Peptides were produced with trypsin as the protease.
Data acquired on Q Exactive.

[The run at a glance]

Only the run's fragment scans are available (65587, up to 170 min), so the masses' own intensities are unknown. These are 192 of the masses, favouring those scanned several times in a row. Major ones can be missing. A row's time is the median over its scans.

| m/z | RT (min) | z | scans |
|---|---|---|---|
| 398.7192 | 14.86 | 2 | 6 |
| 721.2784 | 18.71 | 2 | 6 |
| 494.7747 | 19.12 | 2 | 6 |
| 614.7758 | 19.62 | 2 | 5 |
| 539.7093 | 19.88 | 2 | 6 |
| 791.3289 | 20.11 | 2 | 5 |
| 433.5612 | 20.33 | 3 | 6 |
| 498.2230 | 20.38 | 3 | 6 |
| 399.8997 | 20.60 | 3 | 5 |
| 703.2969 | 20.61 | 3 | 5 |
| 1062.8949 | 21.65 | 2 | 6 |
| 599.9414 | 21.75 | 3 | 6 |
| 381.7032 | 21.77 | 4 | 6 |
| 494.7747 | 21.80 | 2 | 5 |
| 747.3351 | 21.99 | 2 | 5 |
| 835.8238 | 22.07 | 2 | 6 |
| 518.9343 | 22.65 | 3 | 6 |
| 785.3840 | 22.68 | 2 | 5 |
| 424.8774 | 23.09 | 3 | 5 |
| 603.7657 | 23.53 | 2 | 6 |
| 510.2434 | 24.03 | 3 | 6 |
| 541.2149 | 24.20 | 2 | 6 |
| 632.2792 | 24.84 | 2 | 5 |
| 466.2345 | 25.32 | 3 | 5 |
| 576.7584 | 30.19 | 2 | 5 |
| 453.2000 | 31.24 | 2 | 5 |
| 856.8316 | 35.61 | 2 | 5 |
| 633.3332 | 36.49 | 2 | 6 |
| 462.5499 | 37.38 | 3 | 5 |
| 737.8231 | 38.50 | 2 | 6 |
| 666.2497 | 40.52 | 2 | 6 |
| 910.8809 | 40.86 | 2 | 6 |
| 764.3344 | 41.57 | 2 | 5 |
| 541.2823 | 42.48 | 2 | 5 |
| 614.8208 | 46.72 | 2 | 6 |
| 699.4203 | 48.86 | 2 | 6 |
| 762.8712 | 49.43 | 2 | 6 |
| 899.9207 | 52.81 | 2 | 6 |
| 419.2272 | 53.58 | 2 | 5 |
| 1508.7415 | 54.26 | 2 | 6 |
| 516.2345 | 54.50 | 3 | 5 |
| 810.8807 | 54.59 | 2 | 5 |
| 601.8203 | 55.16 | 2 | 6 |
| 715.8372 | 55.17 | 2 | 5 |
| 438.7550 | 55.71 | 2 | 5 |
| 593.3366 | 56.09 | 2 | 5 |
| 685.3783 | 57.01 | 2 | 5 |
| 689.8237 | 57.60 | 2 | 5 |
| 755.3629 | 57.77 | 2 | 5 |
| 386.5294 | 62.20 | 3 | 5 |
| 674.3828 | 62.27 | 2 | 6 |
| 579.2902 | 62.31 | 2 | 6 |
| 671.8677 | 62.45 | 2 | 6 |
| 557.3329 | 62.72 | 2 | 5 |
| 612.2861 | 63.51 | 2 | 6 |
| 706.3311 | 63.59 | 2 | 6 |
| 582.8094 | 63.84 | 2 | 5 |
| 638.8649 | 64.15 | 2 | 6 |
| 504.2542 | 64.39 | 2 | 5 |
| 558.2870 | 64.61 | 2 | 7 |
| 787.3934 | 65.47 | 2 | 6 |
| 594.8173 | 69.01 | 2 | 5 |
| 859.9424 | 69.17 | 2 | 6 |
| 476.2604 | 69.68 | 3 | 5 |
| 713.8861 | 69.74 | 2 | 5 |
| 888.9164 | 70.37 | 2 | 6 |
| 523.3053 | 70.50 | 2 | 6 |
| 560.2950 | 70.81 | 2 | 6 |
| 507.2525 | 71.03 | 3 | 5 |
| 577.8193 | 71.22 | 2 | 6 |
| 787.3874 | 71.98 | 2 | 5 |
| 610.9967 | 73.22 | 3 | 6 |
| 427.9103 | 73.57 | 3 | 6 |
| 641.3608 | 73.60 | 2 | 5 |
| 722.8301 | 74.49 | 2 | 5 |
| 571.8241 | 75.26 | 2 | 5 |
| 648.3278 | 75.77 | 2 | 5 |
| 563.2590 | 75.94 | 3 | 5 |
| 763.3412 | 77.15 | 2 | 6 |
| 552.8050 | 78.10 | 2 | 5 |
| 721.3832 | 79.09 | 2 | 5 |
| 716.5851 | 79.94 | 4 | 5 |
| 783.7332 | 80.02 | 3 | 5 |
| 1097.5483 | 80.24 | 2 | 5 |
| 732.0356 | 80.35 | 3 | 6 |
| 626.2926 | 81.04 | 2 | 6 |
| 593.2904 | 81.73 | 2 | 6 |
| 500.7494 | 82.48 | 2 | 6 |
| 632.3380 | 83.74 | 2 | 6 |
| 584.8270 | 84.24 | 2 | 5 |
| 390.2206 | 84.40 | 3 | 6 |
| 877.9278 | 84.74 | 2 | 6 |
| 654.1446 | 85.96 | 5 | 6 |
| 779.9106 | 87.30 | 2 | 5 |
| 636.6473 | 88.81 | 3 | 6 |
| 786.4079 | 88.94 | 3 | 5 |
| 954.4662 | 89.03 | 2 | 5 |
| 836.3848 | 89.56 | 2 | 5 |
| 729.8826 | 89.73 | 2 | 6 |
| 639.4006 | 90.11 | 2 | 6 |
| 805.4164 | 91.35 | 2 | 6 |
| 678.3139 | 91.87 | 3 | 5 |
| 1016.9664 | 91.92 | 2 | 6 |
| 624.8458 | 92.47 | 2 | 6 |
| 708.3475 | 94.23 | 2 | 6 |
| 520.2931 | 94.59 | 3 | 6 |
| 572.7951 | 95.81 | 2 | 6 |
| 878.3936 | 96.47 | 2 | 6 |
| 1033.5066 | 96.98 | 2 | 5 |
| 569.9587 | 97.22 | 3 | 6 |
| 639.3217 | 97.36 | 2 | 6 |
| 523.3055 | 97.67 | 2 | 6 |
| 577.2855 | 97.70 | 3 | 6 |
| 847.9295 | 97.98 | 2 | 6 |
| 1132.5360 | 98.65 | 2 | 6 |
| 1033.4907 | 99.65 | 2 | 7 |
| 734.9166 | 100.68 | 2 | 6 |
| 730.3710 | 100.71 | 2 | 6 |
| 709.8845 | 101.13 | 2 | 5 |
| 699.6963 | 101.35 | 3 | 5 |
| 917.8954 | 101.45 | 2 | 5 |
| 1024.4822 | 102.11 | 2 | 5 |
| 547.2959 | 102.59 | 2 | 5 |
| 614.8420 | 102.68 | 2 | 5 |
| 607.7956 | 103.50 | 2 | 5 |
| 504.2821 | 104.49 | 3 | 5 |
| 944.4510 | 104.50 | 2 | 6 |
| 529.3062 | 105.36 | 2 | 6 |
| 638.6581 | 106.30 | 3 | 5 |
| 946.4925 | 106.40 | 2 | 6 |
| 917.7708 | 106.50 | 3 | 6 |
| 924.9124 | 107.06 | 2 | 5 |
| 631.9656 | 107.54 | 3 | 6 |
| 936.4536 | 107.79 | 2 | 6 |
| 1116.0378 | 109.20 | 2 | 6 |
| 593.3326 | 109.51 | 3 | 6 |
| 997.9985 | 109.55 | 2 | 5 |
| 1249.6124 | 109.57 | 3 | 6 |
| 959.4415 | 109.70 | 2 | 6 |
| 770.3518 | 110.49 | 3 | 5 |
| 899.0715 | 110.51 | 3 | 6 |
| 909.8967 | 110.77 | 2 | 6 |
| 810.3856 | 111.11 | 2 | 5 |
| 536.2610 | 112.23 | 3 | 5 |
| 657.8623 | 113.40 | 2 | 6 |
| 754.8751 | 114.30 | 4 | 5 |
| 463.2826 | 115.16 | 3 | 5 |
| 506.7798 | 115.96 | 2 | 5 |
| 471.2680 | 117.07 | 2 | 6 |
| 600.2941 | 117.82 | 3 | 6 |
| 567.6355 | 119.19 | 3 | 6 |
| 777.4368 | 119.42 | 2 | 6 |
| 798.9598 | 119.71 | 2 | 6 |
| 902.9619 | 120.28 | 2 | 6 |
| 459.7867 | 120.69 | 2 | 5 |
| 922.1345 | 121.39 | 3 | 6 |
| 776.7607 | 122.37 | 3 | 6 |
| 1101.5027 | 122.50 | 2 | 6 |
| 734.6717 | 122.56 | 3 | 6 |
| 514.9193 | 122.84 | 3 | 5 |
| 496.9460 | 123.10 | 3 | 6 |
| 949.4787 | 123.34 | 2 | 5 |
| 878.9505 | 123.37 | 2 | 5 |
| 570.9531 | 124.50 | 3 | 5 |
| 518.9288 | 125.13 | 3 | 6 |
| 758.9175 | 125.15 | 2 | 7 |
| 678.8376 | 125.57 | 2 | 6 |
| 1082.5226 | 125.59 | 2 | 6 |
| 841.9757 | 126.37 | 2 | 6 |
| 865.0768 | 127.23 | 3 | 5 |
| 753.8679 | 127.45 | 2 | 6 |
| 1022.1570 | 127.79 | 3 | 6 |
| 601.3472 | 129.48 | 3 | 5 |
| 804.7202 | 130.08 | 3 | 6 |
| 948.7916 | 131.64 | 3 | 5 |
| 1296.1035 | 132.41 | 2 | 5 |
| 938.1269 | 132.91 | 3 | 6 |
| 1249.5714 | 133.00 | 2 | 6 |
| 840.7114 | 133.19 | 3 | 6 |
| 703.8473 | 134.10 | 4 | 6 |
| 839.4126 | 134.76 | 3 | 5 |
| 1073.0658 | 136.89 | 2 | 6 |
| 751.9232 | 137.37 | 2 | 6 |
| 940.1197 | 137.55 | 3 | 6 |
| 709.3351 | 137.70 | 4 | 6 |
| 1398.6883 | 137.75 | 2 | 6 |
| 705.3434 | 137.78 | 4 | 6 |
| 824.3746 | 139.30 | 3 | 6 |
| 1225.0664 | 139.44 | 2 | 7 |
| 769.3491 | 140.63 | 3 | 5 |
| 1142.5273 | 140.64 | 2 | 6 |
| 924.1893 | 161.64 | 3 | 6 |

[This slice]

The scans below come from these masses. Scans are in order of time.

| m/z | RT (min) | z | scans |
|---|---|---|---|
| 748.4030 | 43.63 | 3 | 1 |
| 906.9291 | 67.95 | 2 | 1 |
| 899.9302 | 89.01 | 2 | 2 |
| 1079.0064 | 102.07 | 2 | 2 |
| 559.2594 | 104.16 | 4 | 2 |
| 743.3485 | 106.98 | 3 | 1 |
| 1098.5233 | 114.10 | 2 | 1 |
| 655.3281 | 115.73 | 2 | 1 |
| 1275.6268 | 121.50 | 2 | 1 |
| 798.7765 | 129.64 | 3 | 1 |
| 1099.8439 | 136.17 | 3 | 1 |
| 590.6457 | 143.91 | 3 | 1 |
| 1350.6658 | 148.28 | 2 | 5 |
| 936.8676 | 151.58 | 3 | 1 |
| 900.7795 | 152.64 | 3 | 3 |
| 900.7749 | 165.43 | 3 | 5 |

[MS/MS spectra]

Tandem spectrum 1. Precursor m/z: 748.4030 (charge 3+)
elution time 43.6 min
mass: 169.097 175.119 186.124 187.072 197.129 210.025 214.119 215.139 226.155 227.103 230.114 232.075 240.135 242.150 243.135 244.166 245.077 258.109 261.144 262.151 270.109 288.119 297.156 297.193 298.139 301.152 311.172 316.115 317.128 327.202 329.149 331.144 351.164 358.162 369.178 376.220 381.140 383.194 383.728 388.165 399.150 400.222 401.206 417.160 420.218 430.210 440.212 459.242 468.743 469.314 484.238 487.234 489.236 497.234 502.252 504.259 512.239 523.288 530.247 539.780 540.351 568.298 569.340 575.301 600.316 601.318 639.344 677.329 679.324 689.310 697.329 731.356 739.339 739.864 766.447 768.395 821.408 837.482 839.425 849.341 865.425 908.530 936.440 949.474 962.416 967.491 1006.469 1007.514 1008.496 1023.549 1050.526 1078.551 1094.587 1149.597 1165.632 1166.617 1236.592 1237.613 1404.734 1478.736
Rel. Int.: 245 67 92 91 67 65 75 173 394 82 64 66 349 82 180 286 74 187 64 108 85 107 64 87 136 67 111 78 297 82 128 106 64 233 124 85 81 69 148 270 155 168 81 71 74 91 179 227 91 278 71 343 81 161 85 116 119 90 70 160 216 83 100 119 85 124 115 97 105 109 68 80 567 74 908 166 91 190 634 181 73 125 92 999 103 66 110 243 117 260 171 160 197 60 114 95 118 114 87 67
Likeliest peptide: no peptide assigned

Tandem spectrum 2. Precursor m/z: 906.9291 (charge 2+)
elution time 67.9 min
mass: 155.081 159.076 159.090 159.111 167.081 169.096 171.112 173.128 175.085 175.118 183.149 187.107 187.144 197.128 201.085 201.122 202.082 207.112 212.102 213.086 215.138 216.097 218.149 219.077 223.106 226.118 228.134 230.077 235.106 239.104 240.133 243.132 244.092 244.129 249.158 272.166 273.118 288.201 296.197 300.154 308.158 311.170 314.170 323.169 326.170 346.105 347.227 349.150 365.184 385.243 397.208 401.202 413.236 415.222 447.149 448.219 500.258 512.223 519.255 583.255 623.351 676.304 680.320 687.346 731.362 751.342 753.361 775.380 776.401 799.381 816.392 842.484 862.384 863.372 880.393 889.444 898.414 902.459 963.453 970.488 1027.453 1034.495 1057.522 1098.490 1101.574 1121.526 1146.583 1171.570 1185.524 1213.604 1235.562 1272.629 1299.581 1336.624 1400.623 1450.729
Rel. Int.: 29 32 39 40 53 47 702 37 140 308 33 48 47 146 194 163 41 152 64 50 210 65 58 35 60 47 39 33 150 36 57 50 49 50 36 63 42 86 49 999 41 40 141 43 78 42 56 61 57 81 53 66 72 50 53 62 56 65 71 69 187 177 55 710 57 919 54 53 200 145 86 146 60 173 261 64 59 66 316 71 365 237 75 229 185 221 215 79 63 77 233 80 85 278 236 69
Likeliest peptide: VAEITNSAFEPASMM(ox)AK
Estimated probability: 0.95
Explained peaks:
  171.11 b(2)
  201.12 y(2)-NH3
  218.15 y(2)
  273.12 internal NSA
  300.15 b(3)
  314.17 internal AEI
  365.18 y(3)
  385.24 a(4)
  413.24 b(4)
  519.26 y(5)-CH4SO
  583.26 y(5)
  687.35 y(7)-CH4SO
  751.34 y(7)
  816.39 y(8)-CH4SO
  862.38 y(8)-H2O
  880.39 y(8)
  898.41 precursor-NH3²⁺
  963.45 y(9)-CH4SO
  1027.45 y(9)
  1034.50 y(10)-CH4SO
  1098.49 y(10)
  1121.53 y(11)-CH4SO
  1185.52 y(11)
  1235.56 y(12)-CH4SO
  1299.58 y(12)
  1400.62 y(13)

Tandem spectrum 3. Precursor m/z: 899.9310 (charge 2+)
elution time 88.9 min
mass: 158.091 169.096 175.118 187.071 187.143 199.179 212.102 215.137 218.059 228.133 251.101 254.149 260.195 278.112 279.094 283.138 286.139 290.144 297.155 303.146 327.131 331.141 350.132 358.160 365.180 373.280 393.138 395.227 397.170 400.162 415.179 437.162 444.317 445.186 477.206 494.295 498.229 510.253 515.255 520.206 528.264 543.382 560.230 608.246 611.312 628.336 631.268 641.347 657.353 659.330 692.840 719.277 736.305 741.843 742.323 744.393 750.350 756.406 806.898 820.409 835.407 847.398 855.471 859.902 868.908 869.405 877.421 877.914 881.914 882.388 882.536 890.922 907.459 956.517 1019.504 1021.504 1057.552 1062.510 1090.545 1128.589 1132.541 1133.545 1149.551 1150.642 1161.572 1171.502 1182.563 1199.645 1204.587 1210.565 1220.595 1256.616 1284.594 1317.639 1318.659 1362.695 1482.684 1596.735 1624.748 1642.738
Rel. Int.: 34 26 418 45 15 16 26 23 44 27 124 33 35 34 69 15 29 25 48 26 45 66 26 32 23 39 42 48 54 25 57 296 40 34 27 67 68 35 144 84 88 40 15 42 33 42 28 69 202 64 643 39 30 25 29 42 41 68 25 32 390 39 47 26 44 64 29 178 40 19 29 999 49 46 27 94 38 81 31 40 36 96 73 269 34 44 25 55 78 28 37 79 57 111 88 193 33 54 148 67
Likeliest peptide: EGLDYAATTVQLPGGER + a sodium ion in place of a proton (+21.982 Da) (site open)
Estimated probability: 0.90
Explained peaks:
  158.09 y(1)-NH3
  175.12 y(1)
  187.07 b(2)
  212.10 internal PGG
  228.13 internal VQ
  251.10 internal LD(na)
  437.16 b(4)
  498.23 y(5)-NH3
  515.26 y(5)
  611.31 y(6)-NH3
  628.34 y(6)
  741.84 y(14)-NH3²⁺
  750.35 y(14)²⁺
  756.41 y(7)
  806.90 y(15)²⁺
  835.41 y(16)²⁺
  855.47 y(8)
  890.92 precursor-H2O²⁺
  956.52 y(9)
  1057.55 y(10)
  1128.59 y(11)
  1171.50 b(11)
  1199.65 y(12)
  1284.59 b(12)
  1362.70 y(13)
  1482.68 y(14)-NH3
  1596.74 a(16)
  1624.75 b(16)

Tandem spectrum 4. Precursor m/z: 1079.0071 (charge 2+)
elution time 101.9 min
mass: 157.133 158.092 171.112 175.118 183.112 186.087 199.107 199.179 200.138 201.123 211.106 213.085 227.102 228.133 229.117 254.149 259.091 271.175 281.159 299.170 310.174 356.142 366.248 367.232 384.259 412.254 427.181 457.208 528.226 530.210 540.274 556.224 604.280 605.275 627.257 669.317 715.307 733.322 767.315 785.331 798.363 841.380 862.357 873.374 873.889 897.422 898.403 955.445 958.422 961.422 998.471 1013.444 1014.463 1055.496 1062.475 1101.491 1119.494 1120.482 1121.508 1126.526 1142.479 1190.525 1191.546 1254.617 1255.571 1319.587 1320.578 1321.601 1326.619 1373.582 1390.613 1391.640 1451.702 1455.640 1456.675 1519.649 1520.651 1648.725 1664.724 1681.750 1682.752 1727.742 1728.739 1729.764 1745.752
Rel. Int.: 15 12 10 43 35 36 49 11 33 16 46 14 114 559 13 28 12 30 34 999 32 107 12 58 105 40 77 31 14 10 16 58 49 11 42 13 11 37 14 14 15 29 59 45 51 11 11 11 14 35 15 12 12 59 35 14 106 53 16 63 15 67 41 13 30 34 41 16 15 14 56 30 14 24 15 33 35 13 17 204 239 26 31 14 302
Likeliest peptide: not identified

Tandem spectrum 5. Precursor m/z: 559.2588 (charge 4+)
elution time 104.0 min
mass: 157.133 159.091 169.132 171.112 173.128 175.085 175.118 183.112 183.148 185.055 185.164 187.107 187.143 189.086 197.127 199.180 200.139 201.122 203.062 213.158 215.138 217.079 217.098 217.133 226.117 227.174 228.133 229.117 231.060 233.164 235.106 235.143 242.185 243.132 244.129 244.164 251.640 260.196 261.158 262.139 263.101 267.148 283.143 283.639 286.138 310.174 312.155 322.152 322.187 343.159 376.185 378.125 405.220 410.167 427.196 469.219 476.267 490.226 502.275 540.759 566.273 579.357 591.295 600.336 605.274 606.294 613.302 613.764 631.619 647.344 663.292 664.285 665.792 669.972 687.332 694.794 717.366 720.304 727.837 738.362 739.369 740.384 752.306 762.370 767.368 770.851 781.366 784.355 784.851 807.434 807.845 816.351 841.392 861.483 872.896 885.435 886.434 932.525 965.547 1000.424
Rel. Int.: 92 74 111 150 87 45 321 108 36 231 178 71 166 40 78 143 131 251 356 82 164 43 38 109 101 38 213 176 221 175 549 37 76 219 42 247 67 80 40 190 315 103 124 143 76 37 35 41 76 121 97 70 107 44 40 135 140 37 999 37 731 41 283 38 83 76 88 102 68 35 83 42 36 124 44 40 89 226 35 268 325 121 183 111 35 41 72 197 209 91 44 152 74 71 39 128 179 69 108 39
Likeliest peptide: GGLDFLKDDENINSQPFM(ox)R, carrying a sodium ion in place of a proton (+21.982 Da) at an undetermined site
Estimated probability: 0.90
Explained peaks:
  175.12 y(1)
  200.14 a(3)
  228.13 b(3)
  251.64 y(4)-CH4SO²⁺
  283.64 y(4)²⁺
  322.15 y(2)
  343.16 b(4)
  405.22 y(3)-CH4SO
  469.22 y(3)
  490.23 b(5)
  502.28 y(4)-CH4SO
  566.27 y(4)
  613.76 b(11)²⁺
  694.79 y(11)²⁺
  717.37 y(6)-CH4SO
  720.30 y(12)-CH4SO²⁺
  752.31 y(12)²⁺
  770.85 b(14)²⁺
  781.37 y(6)
  784.36 y(13)-CH4SO²⁺
  784.85 y(13)-CH4SO²⁺ 13C
  807.85 y(13)-NH3²⁺
  816.35 y(13)²⁺
  872.90 y(14)²⁺

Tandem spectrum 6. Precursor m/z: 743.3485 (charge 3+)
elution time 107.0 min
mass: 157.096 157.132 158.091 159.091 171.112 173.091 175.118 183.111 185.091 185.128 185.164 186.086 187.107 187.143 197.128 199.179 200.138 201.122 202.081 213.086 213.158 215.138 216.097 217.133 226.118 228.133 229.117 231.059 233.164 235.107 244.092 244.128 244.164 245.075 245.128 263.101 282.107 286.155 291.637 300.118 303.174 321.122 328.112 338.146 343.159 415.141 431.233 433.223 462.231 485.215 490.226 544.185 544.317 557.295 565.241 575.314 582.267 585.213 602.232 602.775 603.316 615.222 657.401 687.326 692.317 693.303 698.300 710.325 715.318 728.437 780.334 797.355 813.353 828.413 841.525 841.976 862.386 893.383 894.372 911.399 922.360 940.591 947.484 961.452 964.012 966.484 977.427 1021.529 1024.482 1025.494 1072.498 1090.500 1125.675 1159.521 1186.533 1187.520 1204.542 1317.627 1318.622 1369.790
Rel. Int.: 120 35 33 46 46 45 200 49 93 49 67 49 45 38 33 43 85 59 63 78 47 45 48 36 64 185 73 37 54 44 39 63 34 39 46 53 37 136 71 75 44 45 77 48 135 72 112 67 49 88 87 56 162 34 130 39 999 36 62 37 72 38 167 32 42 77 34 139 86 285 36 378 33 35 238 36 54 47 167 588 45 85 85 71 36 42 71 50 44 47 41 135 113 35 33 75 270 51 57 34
Relative to scan 5, the neutral mass is about 5.98 Da lighter. The peaks in common include scan 5's b(3), b(4), b(5) and y(1). Shifted by that mass, divided by the ion's charge: that scan's y(13)²⁺ to 813.35.
Likeliest peptide: GGLDFLKDDENINSQPFM(diox)R
Estimated probability: 0.90
Explained peaks:
  158.09 y(1)-NH3
  171.11 internal GL
  175.12 y(1)
  200.14 a(3)
  201.12 internal LD-CO
  202.08 internal NS
  216.10 internal SQ
  217.13 internal PF-CO
  226.12 internal QP
  228.13 b(3)
  229.12 internal LD
  231.06 internal DD
  235.11 internal DF-CO
  244.09 internal EN
  244.13 internal KD
  245.08 internal DE
  245.13 internal PF
  263.10 internal DF
  291.64 y(4)²⁺
  321.12 y(2)-NH3
  338.15 y(2)
  343.16 b(4)
  462.23 a(5)
  485.22 y(3)
  490.23 b(5)
  565.24 y(4)-NH3
  575.31 a(6)
  582.27 y(4)
  602.78 b(11)²⁺
  603.32 b(6)
  693.30 y(5)-NH3
  710.33 y(5)
  780.33 y(6)-NH3
  797.36 y(6)
  813.35 y(13)²⁺
  828.41 b(8)-H2O
  893.38 y(7)-H2O
  894.37 y(7)-NH3
  911.40 y(7)
  961.45 b(9)
  1024.48 y(8)
  1025.49 y(8) 13C
  1072.50 b(10)-H2O
  1090.50 b(10)
  1186.53 b(11)-H2O
  1187.52 b(11)-NH3
  1204.54 b(11)
  1317.63 b(12)
  1318.62 b(12) 13C

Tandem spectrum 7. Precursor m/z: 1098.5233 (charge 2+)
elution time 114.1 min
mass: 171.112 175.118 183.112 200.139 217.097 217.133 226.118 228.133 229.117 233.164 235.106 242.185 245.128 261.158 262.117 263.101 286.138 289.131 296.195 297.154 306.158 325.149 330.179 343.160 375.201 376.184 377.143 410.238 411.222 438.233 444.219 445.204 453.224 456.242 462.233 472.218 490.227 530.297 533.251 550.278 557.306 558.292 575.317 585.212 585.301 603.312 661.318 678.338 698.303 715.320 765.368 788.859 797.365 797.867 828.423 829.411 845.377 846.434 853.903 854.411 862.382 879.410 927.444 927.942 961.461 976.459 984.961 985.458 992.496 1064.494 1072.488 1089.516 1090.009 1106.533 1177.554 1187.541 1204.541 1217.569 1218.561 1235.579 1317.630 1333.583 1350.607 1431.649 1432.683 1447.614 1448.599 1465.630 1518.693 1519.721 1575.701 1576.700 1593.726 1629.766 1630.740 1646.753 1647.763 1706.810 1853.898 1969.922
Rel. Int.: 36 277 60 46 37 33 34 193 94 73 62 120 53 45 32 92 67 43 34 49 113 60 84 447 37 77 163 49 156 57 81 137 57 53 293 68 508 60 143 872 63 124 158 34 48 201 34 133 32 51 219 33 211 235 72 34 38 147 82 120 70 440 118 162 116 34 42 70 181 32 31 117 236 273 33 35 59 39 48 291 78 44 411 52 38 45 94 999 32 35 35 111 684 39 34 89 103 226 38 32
Against scan 6, the neutral mass is about 31.99 Da lighter. Shared peaks include that scan's b(3), b(4), b(5), b(6), b(9), b(11), b(12) and y(1). Shifted by that mass: scan 6's y(2) to 306.16, y(3) to 453.22, y(4) to 550.28, y(5) to 678.34, y(6) to 765.37.
Likeliest peptide: GGLDFLKDDENINSQPFMR
Estimated probability: 0.99
Explained peaks:
  171.11 internal GL
  175.12 y(1)
  200.14 a(3)
  217.13 internal PF-CO
  226.12 internal QP
  228.13 b(3)
  229.12 internal LD
  233.16 internal FL-CO
  235.11 internal DF-CO
  242.19 internal LK
  245.13 internal PF
  261.16 internal FL
  263.10 internal DF
  286.14 internal GLD
  289.13 y(2)-NH3
  306.16 y(2)
  325.15 b(4)-H2O
  343.16 b(4)
  376.18 internal LDF
  453.22 y(3)
  462.23 a(5)
  472.22 b(5)-H2O
  490.23 b(5)
  533.25 y(4)-NH3
  550.28 y(4)
  575.32 a(6)
  585.30 b(6)-H2O
  603.31 b(6)
  678.34 y(5)
  765.37 y(6)
  788.86 y(13)-NH3²⁺
  797.37 y(13)²⁺
  797.87 y(13)²⁺ 13C
  828.42 b(8)-H2O
  829.41 b(8)-NH3
  846.43 b(8)
  853.90 y(14)²⁺
  854.41 y(14)²⁺ 13C
  862.38 y(7)-NH3
  879.41 y(7)
  927.44 y(15)²⁺
  927.94 y(15)²⁺ 13C
  961.46 b(9)
  984.96 y(16)²⁺
  985.46 y(16)²⁺ 13C
  992.50 y(8)
  1072.49 b(10)-H2O
  1089.52 precursor-H2O²⁺
  1090.01 precursor-NH3²⁺
  1106.53 y(9)
  1204.54 b(11)
  1217.57 y(10)-H2O
  1218.56 y(10)-NH3
  1235.58 y(10)
  1317.63 b(12)
  1333.58 y(11)-NH3
  1350.61 y(11)
  1447.61 y(12)-H2O
  1448.60 y(12)-NH3
  1465.63 y(12)
  1518.69 b(14)
  1575.70 y(13)-H2O
  1576.70 y(13)-NH3
  1593.73 y(13)
  1646.75 b(15)
  1647.76 b(15) 13C
  1706.81 y(14)

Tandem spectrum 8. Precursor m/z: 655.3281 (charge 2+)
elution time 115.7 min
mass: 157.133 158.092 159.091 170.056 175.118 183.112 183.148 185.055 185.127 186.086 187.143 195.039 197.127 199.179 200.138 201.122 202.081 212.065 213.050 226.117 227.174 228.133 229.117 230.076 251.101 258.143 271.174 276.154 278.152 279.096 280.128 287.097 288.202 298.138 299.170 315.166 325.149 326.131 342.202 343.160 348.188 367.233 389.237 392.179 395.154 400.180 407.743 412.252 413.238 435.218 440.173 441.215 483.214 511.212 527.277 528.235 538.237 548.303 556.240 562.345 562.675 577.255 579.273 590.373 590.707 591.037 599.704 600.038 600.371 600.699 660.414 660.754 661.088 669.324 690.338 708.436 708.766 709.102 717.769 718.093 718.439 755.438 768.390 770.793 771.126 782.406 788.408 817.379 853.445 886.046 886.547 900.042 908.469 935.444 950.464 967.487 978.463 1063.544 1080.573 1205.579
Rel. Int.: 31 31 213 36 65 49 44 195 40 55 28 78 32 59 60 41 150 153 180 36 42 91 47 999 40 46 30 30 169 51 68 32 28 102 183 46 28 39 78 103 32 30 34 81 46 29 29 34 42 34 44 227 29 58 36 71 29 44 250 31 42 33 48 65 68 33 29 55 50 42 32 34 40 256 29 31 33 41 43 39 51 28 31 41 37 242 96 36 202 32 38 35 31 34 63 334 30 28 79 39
Likeliest peptide: not identified

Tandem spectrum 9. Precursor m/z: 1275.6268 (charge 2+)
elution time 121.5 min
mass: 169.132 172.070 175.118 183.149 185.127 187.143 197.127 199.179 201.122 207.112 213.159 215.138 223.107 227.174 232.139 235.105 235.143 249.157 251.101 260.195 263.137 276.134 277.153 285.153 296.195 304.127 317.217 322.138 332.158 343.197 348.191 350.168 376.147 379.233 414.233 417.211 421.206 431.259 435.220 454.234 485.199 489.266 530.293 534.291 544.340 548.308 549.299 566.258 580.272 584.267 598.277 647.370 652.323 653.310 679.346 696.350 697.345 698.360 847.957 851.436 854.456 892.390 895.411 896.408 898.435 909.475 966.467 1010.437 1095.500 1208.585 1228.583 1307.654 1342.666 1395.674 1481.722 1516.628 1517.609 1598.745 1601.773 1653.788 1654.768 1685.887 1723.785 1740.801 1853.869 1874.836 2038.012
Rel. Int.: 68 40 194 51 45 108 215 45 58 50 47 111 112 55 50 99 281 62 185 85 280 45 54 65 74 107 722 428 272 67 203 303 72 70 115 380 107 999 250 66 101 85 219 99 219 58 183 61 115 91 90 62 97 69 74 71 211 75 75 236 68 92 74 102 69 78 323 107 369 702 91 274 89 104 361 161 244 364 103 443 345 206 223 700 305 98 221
Likeliest peptide: YVSYALLSGDSSVLEDRC(triox)LNGLK
Estimated probability: 0.85
Explained peaks:
  172.07 internal NG
  185.13 internal AL
  199.18 internal LL-CO
  201.12 internal LS
  207.11 internal YA-CO
  213.16 internal VL
  223.11 internal SY-CO
  227.17 internal LL
  235.11 internal YA
  235.14 a(2)
  251.10 internal SY
  260.20 y(2)
  263.14 b(2)
  285.15 internal LNG
  304.13 internal SYA-H2O
  317.22 y(3)
  322.14 internal SYA
  332.16 b(3)-H2O
  348.19 internal YAL
  350.17 b(3)
  414.23 y(4)-NH3
  421.21 internal VSYA
  431.26 y(4)
  435.22 internal SYAL
  544.34 y(5)
  566.26 b(5)-H2O
  584.27 b(5)
  679.35 b(6)-H2O
  697.35 b(6)
  851.44 y(7)
  966.47 y(8)
  1095.50 y(9)
  1208.59 y(10)
  1307.65 y(11)
  1342.67 b(13)
  1481.72 y(13)
  1653.79 y(15)
  1723.79 y(16)-NH3
  1740.80 y(16)
  1853.87 y(17)
  2038.01 y(19)

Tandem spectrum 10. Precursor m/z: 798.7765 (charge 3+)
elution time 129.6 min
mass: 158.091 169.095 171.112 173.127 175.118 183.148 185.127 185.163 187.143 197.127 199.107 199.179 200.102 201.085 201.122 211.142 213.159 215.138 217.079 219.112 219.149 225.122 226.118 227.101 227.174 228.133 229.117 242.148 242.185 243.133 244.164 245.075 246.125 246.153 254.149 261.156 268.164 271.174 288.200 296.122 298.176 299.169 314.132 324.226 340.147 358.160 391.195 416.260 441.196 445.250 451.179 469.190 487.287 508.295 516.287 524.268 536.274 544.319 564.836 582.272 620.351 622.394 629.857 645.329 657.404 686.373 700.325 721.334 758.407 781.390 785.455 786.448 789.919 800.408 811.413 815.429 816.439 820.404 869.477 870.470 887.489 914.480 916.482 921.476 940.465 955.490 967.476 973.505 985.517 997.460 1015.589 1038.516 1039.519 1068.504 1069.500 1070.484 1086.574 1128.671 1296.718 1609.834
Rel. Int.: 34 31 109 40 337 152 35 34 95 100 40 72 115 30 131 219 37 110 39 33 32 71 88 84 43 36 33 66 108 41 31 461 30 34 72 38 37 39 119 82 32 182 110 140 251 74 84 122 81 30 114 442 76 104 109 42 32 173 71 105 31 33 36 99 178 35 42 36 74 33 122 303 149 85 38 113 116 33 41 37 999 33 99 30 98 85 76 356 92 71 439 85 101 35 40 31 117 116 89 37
Likeliest peptide: QAVPLLYPESPLIGTGIEAQAAR
Estimated probability: 0.99
Explained peaks:
  158.09 y(1)-NH3
  175.12 y(1)
  200.10 b(2)
  246.15 y(2)
  268.16 internal AVP
  271.17 a(3)
  296.12 internal PES-H2O
  298.18 internal SPL
  299.17 b(3)
  314.13 internal PES
  324.23 internal PLL
  445.25 y(4)
  487.29 internal PLLY
  516.29 y(5)
  524.27 internal PESPL
  622.39 b(6)
  645.33 y(6)
  758.41 y(7)
  785.46 b(7)
  815.43 y(8)
  816.44 y(8) 13C
  916.48 y(9)
  955.49 y(10)-H2O
  973.51 y(10)
  1086.57 y(11)
  1296.72 y(13)
  1609.83 y(16)

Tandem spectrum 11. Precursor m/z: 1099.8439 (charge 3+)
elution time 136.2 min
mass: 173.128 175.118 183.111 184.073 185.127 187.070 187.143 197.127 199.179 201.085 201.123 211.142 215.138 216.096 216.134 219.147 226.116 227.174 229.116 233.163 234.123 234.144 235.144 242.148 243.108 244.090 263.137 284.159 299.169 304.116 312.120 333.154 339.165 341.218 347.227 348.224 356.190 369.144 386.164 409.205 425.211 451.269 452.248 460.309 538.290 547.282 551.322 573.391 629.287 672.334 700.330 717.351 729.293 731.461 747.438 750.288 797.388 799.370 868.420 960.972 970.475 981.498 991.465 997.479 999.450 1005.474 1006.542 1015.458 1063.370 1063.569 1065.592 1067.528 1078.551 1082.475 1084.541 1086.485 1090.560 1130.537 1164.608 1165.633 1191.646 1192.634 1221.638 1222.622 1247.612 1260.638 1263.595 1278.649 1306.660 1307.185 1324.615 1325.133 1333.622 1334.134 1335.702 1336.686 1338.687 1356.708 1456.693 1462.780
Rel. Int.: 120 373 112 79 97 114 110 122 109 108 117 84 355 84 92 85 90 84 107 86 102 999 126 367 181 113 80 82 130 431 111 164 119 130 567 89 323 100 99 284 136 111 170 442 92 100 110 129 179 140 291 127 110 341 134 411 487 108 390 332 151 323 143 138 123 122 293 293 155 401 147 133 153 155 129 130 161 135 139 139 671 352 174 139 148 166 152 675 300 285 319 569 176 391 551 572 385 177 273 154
Likeliest peptide: EAESC(cam)DC(cam)LQGFQISHSLGGGTGAGM(ox)GTLLISK
Estimated probability: 0.90
Explained peaks:
  201.09 b(2)
  216.10 internal GGT
  216.13 y(2)-H2O
  234.14 y(2)
  299.17 internal LQG
  312.12 b(3)-H2O
  333.15 internal QGF
  347.23 y(3)
  425.21 internal ISHS
  460.31 y(4)
  573.39 y(5)
  731.46 y(7)
  1006.54 y(10)
  1063.57 y(11)
  1164.61 y(12)
  1221.64 y(13)
  1260.64 y(14)-H2O
  1278.65 y(14)
  1335.70 y(15)

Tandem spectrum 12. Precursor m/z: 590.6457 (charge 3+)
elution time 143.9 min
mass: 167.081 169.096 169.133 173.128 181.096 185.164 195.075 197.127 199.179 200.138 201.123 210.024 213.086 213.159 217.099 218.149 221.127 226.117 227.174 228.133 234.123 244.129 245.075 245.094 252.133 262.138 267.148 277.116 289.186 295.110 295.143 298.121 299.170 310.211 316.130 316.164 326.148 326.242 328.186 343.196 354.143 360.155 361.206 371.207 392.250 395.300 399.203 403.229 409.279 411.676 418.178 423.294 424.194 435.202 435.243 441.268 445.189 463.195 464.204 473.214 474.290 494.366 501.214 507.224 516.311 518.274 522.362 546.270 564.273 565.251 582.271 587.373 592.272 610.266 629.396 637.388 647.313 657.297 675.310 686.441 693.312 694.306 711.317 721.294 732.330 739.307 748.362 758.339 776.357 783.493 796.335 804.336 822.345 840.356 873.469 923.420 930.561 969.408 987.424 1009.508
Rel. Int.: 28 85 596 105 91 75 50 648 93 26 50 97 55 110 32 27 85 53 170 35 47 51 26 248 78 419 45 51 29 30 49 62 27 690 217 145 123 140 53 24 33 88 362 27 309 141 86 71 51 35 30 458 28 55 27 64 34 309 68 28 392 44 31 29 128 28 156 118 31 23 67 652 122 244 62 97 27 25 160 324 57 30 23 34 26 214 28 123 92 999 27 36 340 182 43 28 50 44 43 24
Likeliest peptide: M(ox)PAFFETFPVILVDK
Estimated probability: 0.99
Explained peaks:
  169.10 internal PA
  169.13 internal PV-CO
  181.10 b(2)-CH4SO
  185.16 internal VI-CO
  197.13 internal PV
  199.18 internal IL-CO
  213.16 internal VI
  217.10 a(2)
  227.17 internal IL
  244.13 y(2)-H2O
  245.09 b(2)
  252.13 b(3)-CH4SO
  262.14 y(2)
  267.15 internal FF-CO
  277.12 internal FE
  295.14 internal FF
  298.12 b(3)-H2O
  310.21 internal PVI
  316.13 b(3)
  316.16 internal PAF
  326.24 internal VIL
  328.19 internal LVD
  343.20 y(3)-H2O
  361.21 y(3)
  392.25 y(7)²⁺
  399.20 b(4)-CH4SO
  423.29 internal PVIL
  435.20 a(4)
  441.27 internal ILVD
  445.19 b(4)-H2O
  463.20 b(4)
  474.29 y(4)
  516.31 y(9)²⁺
  522.36 internal PVILV
  546.27 b(5)-CH4SO
  582.27 a(5)
  587.37 y(5)
  592.27 internal PAFFE
  610.27 b(5)
  637.39 internal PVILVD
  675.31 b(6)-CH4SO
  686.44 y(6)
  711.32 a(6)
  721.29 b(6)-H2O
  739.31 b(6)
  776.36 b(7)-CH4SO
  783.49 y(7)
  822.35 b(7)-H2O
  840.36 b(7)
  923.42 b(8)-CH4SO
  930.56 y(8)
  969.41 b(8)-H2O
  987.42 b(8)

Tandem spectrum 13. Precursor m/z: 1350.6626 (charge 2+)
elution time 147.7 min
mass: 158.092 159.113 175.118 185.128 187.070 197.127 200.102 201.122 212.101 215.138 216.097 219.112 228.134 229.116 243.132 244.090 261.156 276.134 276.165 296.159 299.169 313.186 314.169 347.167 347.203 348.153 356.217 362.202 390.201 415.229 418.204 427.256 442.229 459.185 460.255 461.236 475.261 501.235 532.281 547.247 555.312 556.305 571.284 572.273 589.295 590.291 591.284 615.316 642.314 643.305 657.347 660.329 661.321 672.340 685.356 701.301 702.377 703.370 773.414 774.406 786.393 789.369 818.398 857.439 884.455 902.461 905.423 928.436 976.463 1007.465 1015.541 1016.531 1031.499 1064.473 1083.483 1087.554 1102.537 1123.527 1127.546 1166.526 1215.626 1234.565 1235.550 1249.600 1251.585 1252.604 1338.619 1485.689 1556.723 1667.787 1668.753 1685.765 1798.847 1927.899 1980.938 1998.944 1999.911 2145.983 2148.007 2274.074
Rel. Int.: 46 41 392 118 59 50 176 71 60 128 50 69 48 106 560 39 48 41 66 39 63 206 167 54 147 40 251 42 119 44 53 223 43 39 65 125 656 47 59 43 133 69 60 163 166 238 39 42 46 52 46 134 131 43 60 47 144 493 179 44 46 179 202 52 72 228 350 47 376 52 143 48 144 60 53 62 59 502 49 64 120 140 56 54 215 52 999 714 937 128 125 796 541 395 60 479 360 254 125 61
Likeliest peptide: LELAQFAELEAFSQFASDLDQATR
Estimated probability: 0.99
Explained peaks:
  158.09 y(1)-NH3
  175.12 y(1)
  185.13 internal LA
  200.10 internal AQ
  201.12 internal DL-CO
  215.14 a(2)
  216.10 internal SQ
  219.11 internal FA
  229.12 internal DL
  243.13 b(2)
  244.09 internal DQ
  276.13 internal QF
  276.17 y(2)
  296.16 internal ELA-H2O
  313.19 internal LAQ
  314.17 internal ELA
  347.17 internal AQF
  347.20 y(3)
  348.15 internal FAE
  356.22 b(3)
  418.20 internal AQFA
  427.26 b(4)
  442.23 internal ELAQ
  460.26 internal LAQF
  461.24 internal FAEL
  475.26 y(4)
  555.31 b(5)
  572.27 y(5)-H2O
  590.29 y(5)
  685.36 b(6)-NH3
  702.38 b(6)
  703.37 y(6)
  773.41 b(7)
  818.40 y(7)
  884.46 b(8)-H2O
  902.46 b(8)
  905.42 y(8)
  976.46 y(9)
  1015.54 b(9)
  1123.53 y(10)
  1127.55 b(10)-NH3
  1215.63 b(11)
  1234.57 y(11)-NH3
  1251.59 y(11)
  1338.62 y(12)
  1485.69 y(13)
  1556.72 y(14)
  1668.75 y(15)-NH3
  1685.77 y(15)
  1798.85 y(16)
  1927.90 y(17)
  1980.94 b(18)-NH3
  1998.94 y(18)
  2145.98 y(19)
  2274.07 y(20)

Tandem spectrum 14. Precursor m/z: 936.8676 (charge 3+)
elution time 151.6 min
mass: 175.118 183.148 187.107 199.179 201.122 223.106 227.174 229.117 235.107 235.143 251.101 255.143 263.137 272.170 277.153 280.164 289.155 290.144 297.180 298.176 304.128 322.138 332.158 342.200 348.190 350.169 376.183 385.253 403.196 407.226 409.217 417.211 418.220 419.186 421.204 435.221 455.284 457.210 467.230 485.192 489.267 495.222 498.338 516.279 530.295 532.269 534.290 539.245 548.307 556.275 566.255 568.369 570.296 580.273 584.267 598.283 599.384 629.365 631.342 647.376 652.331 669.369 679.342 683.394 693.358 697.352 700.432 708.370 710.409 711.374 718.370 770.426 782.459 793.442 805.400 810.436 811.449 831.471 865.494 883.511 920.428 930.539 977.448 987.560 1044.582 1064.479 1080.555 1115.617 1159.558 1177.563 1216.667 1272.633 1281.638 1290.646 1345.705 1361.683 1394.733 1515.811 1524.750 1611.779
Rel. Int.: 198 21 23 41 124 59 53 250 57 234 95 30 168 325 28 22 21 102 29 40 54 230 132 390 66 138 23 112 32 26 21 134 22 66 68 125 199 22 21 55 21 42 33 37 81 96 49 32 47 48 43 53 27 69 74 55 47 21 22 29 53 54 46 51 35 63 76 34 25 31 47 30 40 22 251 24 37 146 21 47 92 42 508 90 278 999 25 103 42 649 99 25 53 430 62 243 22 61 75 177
Likeliest peptide: DLLLLDVTPLSLGLETAGGVMTTLIPR
Estimated probability: 0.99
Explained peaks:
  175.12 y(1)
  201.12 a(2)
  229.12 b(2)
  255.14 y(2)-NH3
  272.17 y(2)
  280.16 internal VTP-H2O
  298.18 internal VTP
  342.20 b(3)
  385.25 y(3)
  455.28 b(4)
  498.34 y(4)
  568.37 b(5)
  599.38 y(5)
  683.39 b(6)
  700.43 y(6)
  782.46 b(7)
  831.47 y(7)
  865.49 b(8)-H2O
  883.51 b(8)
  930.54 y(8)
  987.56 y(9)
  1044.58 y(10)
  1115.62 y(11)
  1216.67 y(12)
  1345.71 y(13)
  1515.81 y(15)

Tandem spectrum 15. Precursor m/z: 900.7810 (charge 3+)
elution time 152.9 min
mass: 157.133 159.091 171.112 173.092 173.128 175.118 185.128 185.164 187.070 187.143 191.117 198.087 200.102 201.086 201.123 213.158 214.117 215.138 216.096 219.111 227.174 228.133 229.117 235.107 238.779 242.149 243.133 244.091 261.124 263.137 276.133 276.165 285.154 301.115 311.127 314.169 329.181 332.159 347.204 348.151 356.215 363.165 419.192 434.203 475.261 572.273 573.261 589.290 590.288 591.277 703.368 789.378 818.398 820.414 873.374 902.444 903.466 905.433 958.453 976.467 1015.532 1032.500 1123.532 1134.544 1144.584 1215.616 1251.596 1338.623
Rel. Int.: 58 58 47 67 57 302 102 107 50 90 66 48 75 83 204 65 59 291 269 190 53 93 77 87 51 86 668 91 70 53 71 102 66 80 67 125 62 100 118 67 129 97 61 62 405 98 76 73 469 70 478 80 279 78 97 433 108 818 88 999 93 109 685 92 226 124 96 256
Same neutral mass as scan 13, in a different charge state, but 5 min later. Shared peaks include that scan's y(5), y(6), y(7), y(8), y(9), y(10), y(11) and y(12).
Likeliest peptide: LELAQFAELEAFSQFASDLDQATR
Estimated probability: 0.99
Explained peaks:
  157.13 internal LA-CO
  173.09 internal AT
  175.12 y(1)
  185.13 internal LA
  191.12 internal FA-CO
  198.09 internal SQ-H2O
  200.10 internal AQ
  201.09 internal AE
  201.12 internal DL-CO
  215.14 a(2)
  216.10 internal SQ
  219.11 internal FA
  229.12 internal DL
  235.11 internal FS
  243.13 b(2)
  244.09 internal DQ
  276.13 internal QF
  276.17 y(2)
  314.17 internal ELA
  347.20 y(3)
  348.15 internal FAE
  356.22 b(3)
  363.17 internal FSQ
  434.20 internal AFSQ
  475.26 y(4)
  572.27 y(5)-H2O
  573.26 y(5)-NH3
  590.29 y(5)
  703.37 y(6)
  818.40 y(7)
  902.44 b(8)
  905.43 y(8)
  958.45 y(9)-H2O
  976.47 y(9)
  1015.53 b(9)
  1123.53 y(10)
  1144.58 b(10)
  1215.62 b(11)
  1251.60 y(11)
  1338.62 y(12)

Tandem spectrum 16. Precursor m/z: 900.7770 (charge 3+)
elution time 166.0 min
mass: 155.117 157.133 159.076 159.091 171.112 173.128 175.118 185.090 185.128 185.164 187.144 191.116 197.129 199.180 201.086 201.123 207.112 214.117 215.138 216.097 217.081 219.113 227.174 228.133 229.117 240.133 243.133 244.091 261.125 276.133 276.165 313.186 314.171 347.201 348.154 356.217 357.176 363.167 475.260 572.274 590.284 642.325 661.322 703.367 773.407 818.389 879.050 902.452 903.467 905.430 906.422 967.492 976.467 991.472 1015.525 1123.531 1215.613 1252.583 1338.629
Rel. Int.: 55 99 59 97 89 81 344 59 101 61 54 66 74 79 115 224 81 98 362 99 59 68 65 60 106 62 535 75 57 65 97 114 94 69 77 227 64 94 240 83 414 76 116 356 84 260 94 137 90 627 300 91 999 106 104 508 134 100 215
Same neutral mass as scan 13, at another charge, but 18 min later. The peaks in common include scan 13's y(4), y(5), y(6), y(7), y(8), y(9), y(10) and y(12).
Likeliest peptide: LELAQFAELEAFSQFASDLDQATR
Estimated probability: 0.99
Explained peaks:
  157.13 internal LA-CO
  159.08 internal AS
  175.12 y(1)
  185.13 internal LA
  191.12 internal FA-CO
  201.09 internal AE
  201.12 internal DL-CO
  215.14 a(2)
  216.10 internal SQ
  219.11 internal FA
  229.12 internal DL
  243.13 b(2)
  244.09 internal DQ
  276.13 internal QF
  276.17 y(2)
  313.19 internal LAQ
  314.17 internal ELA
  347.20 y(3)
  348.15 internal FAE
  356.22 b(3)
  357.18 internal LDQ
  363.17 internal FSQ
  475.26 y(4)
  572.27 y(5)-H2O
  590.28 y(5)
  703.37 y(6)
  773.41 b(7)
  818.39 y(7)
  902.45 b(8)
  905.43 y(8)
  976.47 y(9)
  991.47 y(18)-NH3²⁺
  1015.53 b(9)
  1123.53 y(10)
  1215.61 b(11)
  1338.63 y(12)

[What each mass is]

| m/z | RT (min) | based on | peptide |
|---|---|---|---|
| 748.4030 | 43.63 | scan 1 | unknown |
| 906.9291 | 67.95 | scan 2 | VAEITNSAFEPASMM(ox)AK |
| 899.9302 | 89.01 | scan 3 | EGLDYAATTVQLPGGER with a sodium ion in place of a proton (+21.982 Da) (unlocalised) |
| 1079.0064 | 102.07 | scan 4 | unknown |
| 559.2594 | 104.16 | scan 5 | GGLDFLKDDENINSQPFM(ox)R with a sodium ion in place of a proton (+21.982 Da); the site is not settled |
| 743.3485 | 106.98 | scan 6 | GGLDFLKDDENINSQPFM(diox)R |
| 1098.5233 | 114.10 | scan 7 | GGLDFLKDDENINSQPFMR |
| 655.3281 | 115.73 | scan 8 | unknown |
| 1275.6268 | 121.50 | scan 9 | YVSYALLSGDSSVLEDRC(triox)LNGLK |
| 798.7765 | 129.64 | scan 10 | QAVPLLYPESPLIGTGIEAQAAR |
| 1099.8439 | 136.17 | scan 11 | EAESC(cam)DC(cam)LQGFQISHSLGGGTGAGM(ox)GTLLISK |
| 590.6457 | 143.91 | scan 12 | M(ox)PAFFETFPVILVDK |
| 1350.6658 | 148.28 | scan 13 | LELAQFAELEAFSQFASDLDQATR |
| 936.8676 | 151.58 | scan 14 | DLLLLDVTPLSLGLETAGGVMTTLIPR |
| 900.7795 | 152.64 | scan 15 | LELAQFAELEAFSQFASDLDQATR |
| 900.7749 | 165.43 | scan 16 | LELAQFAELEAFSQFASDLDQATR |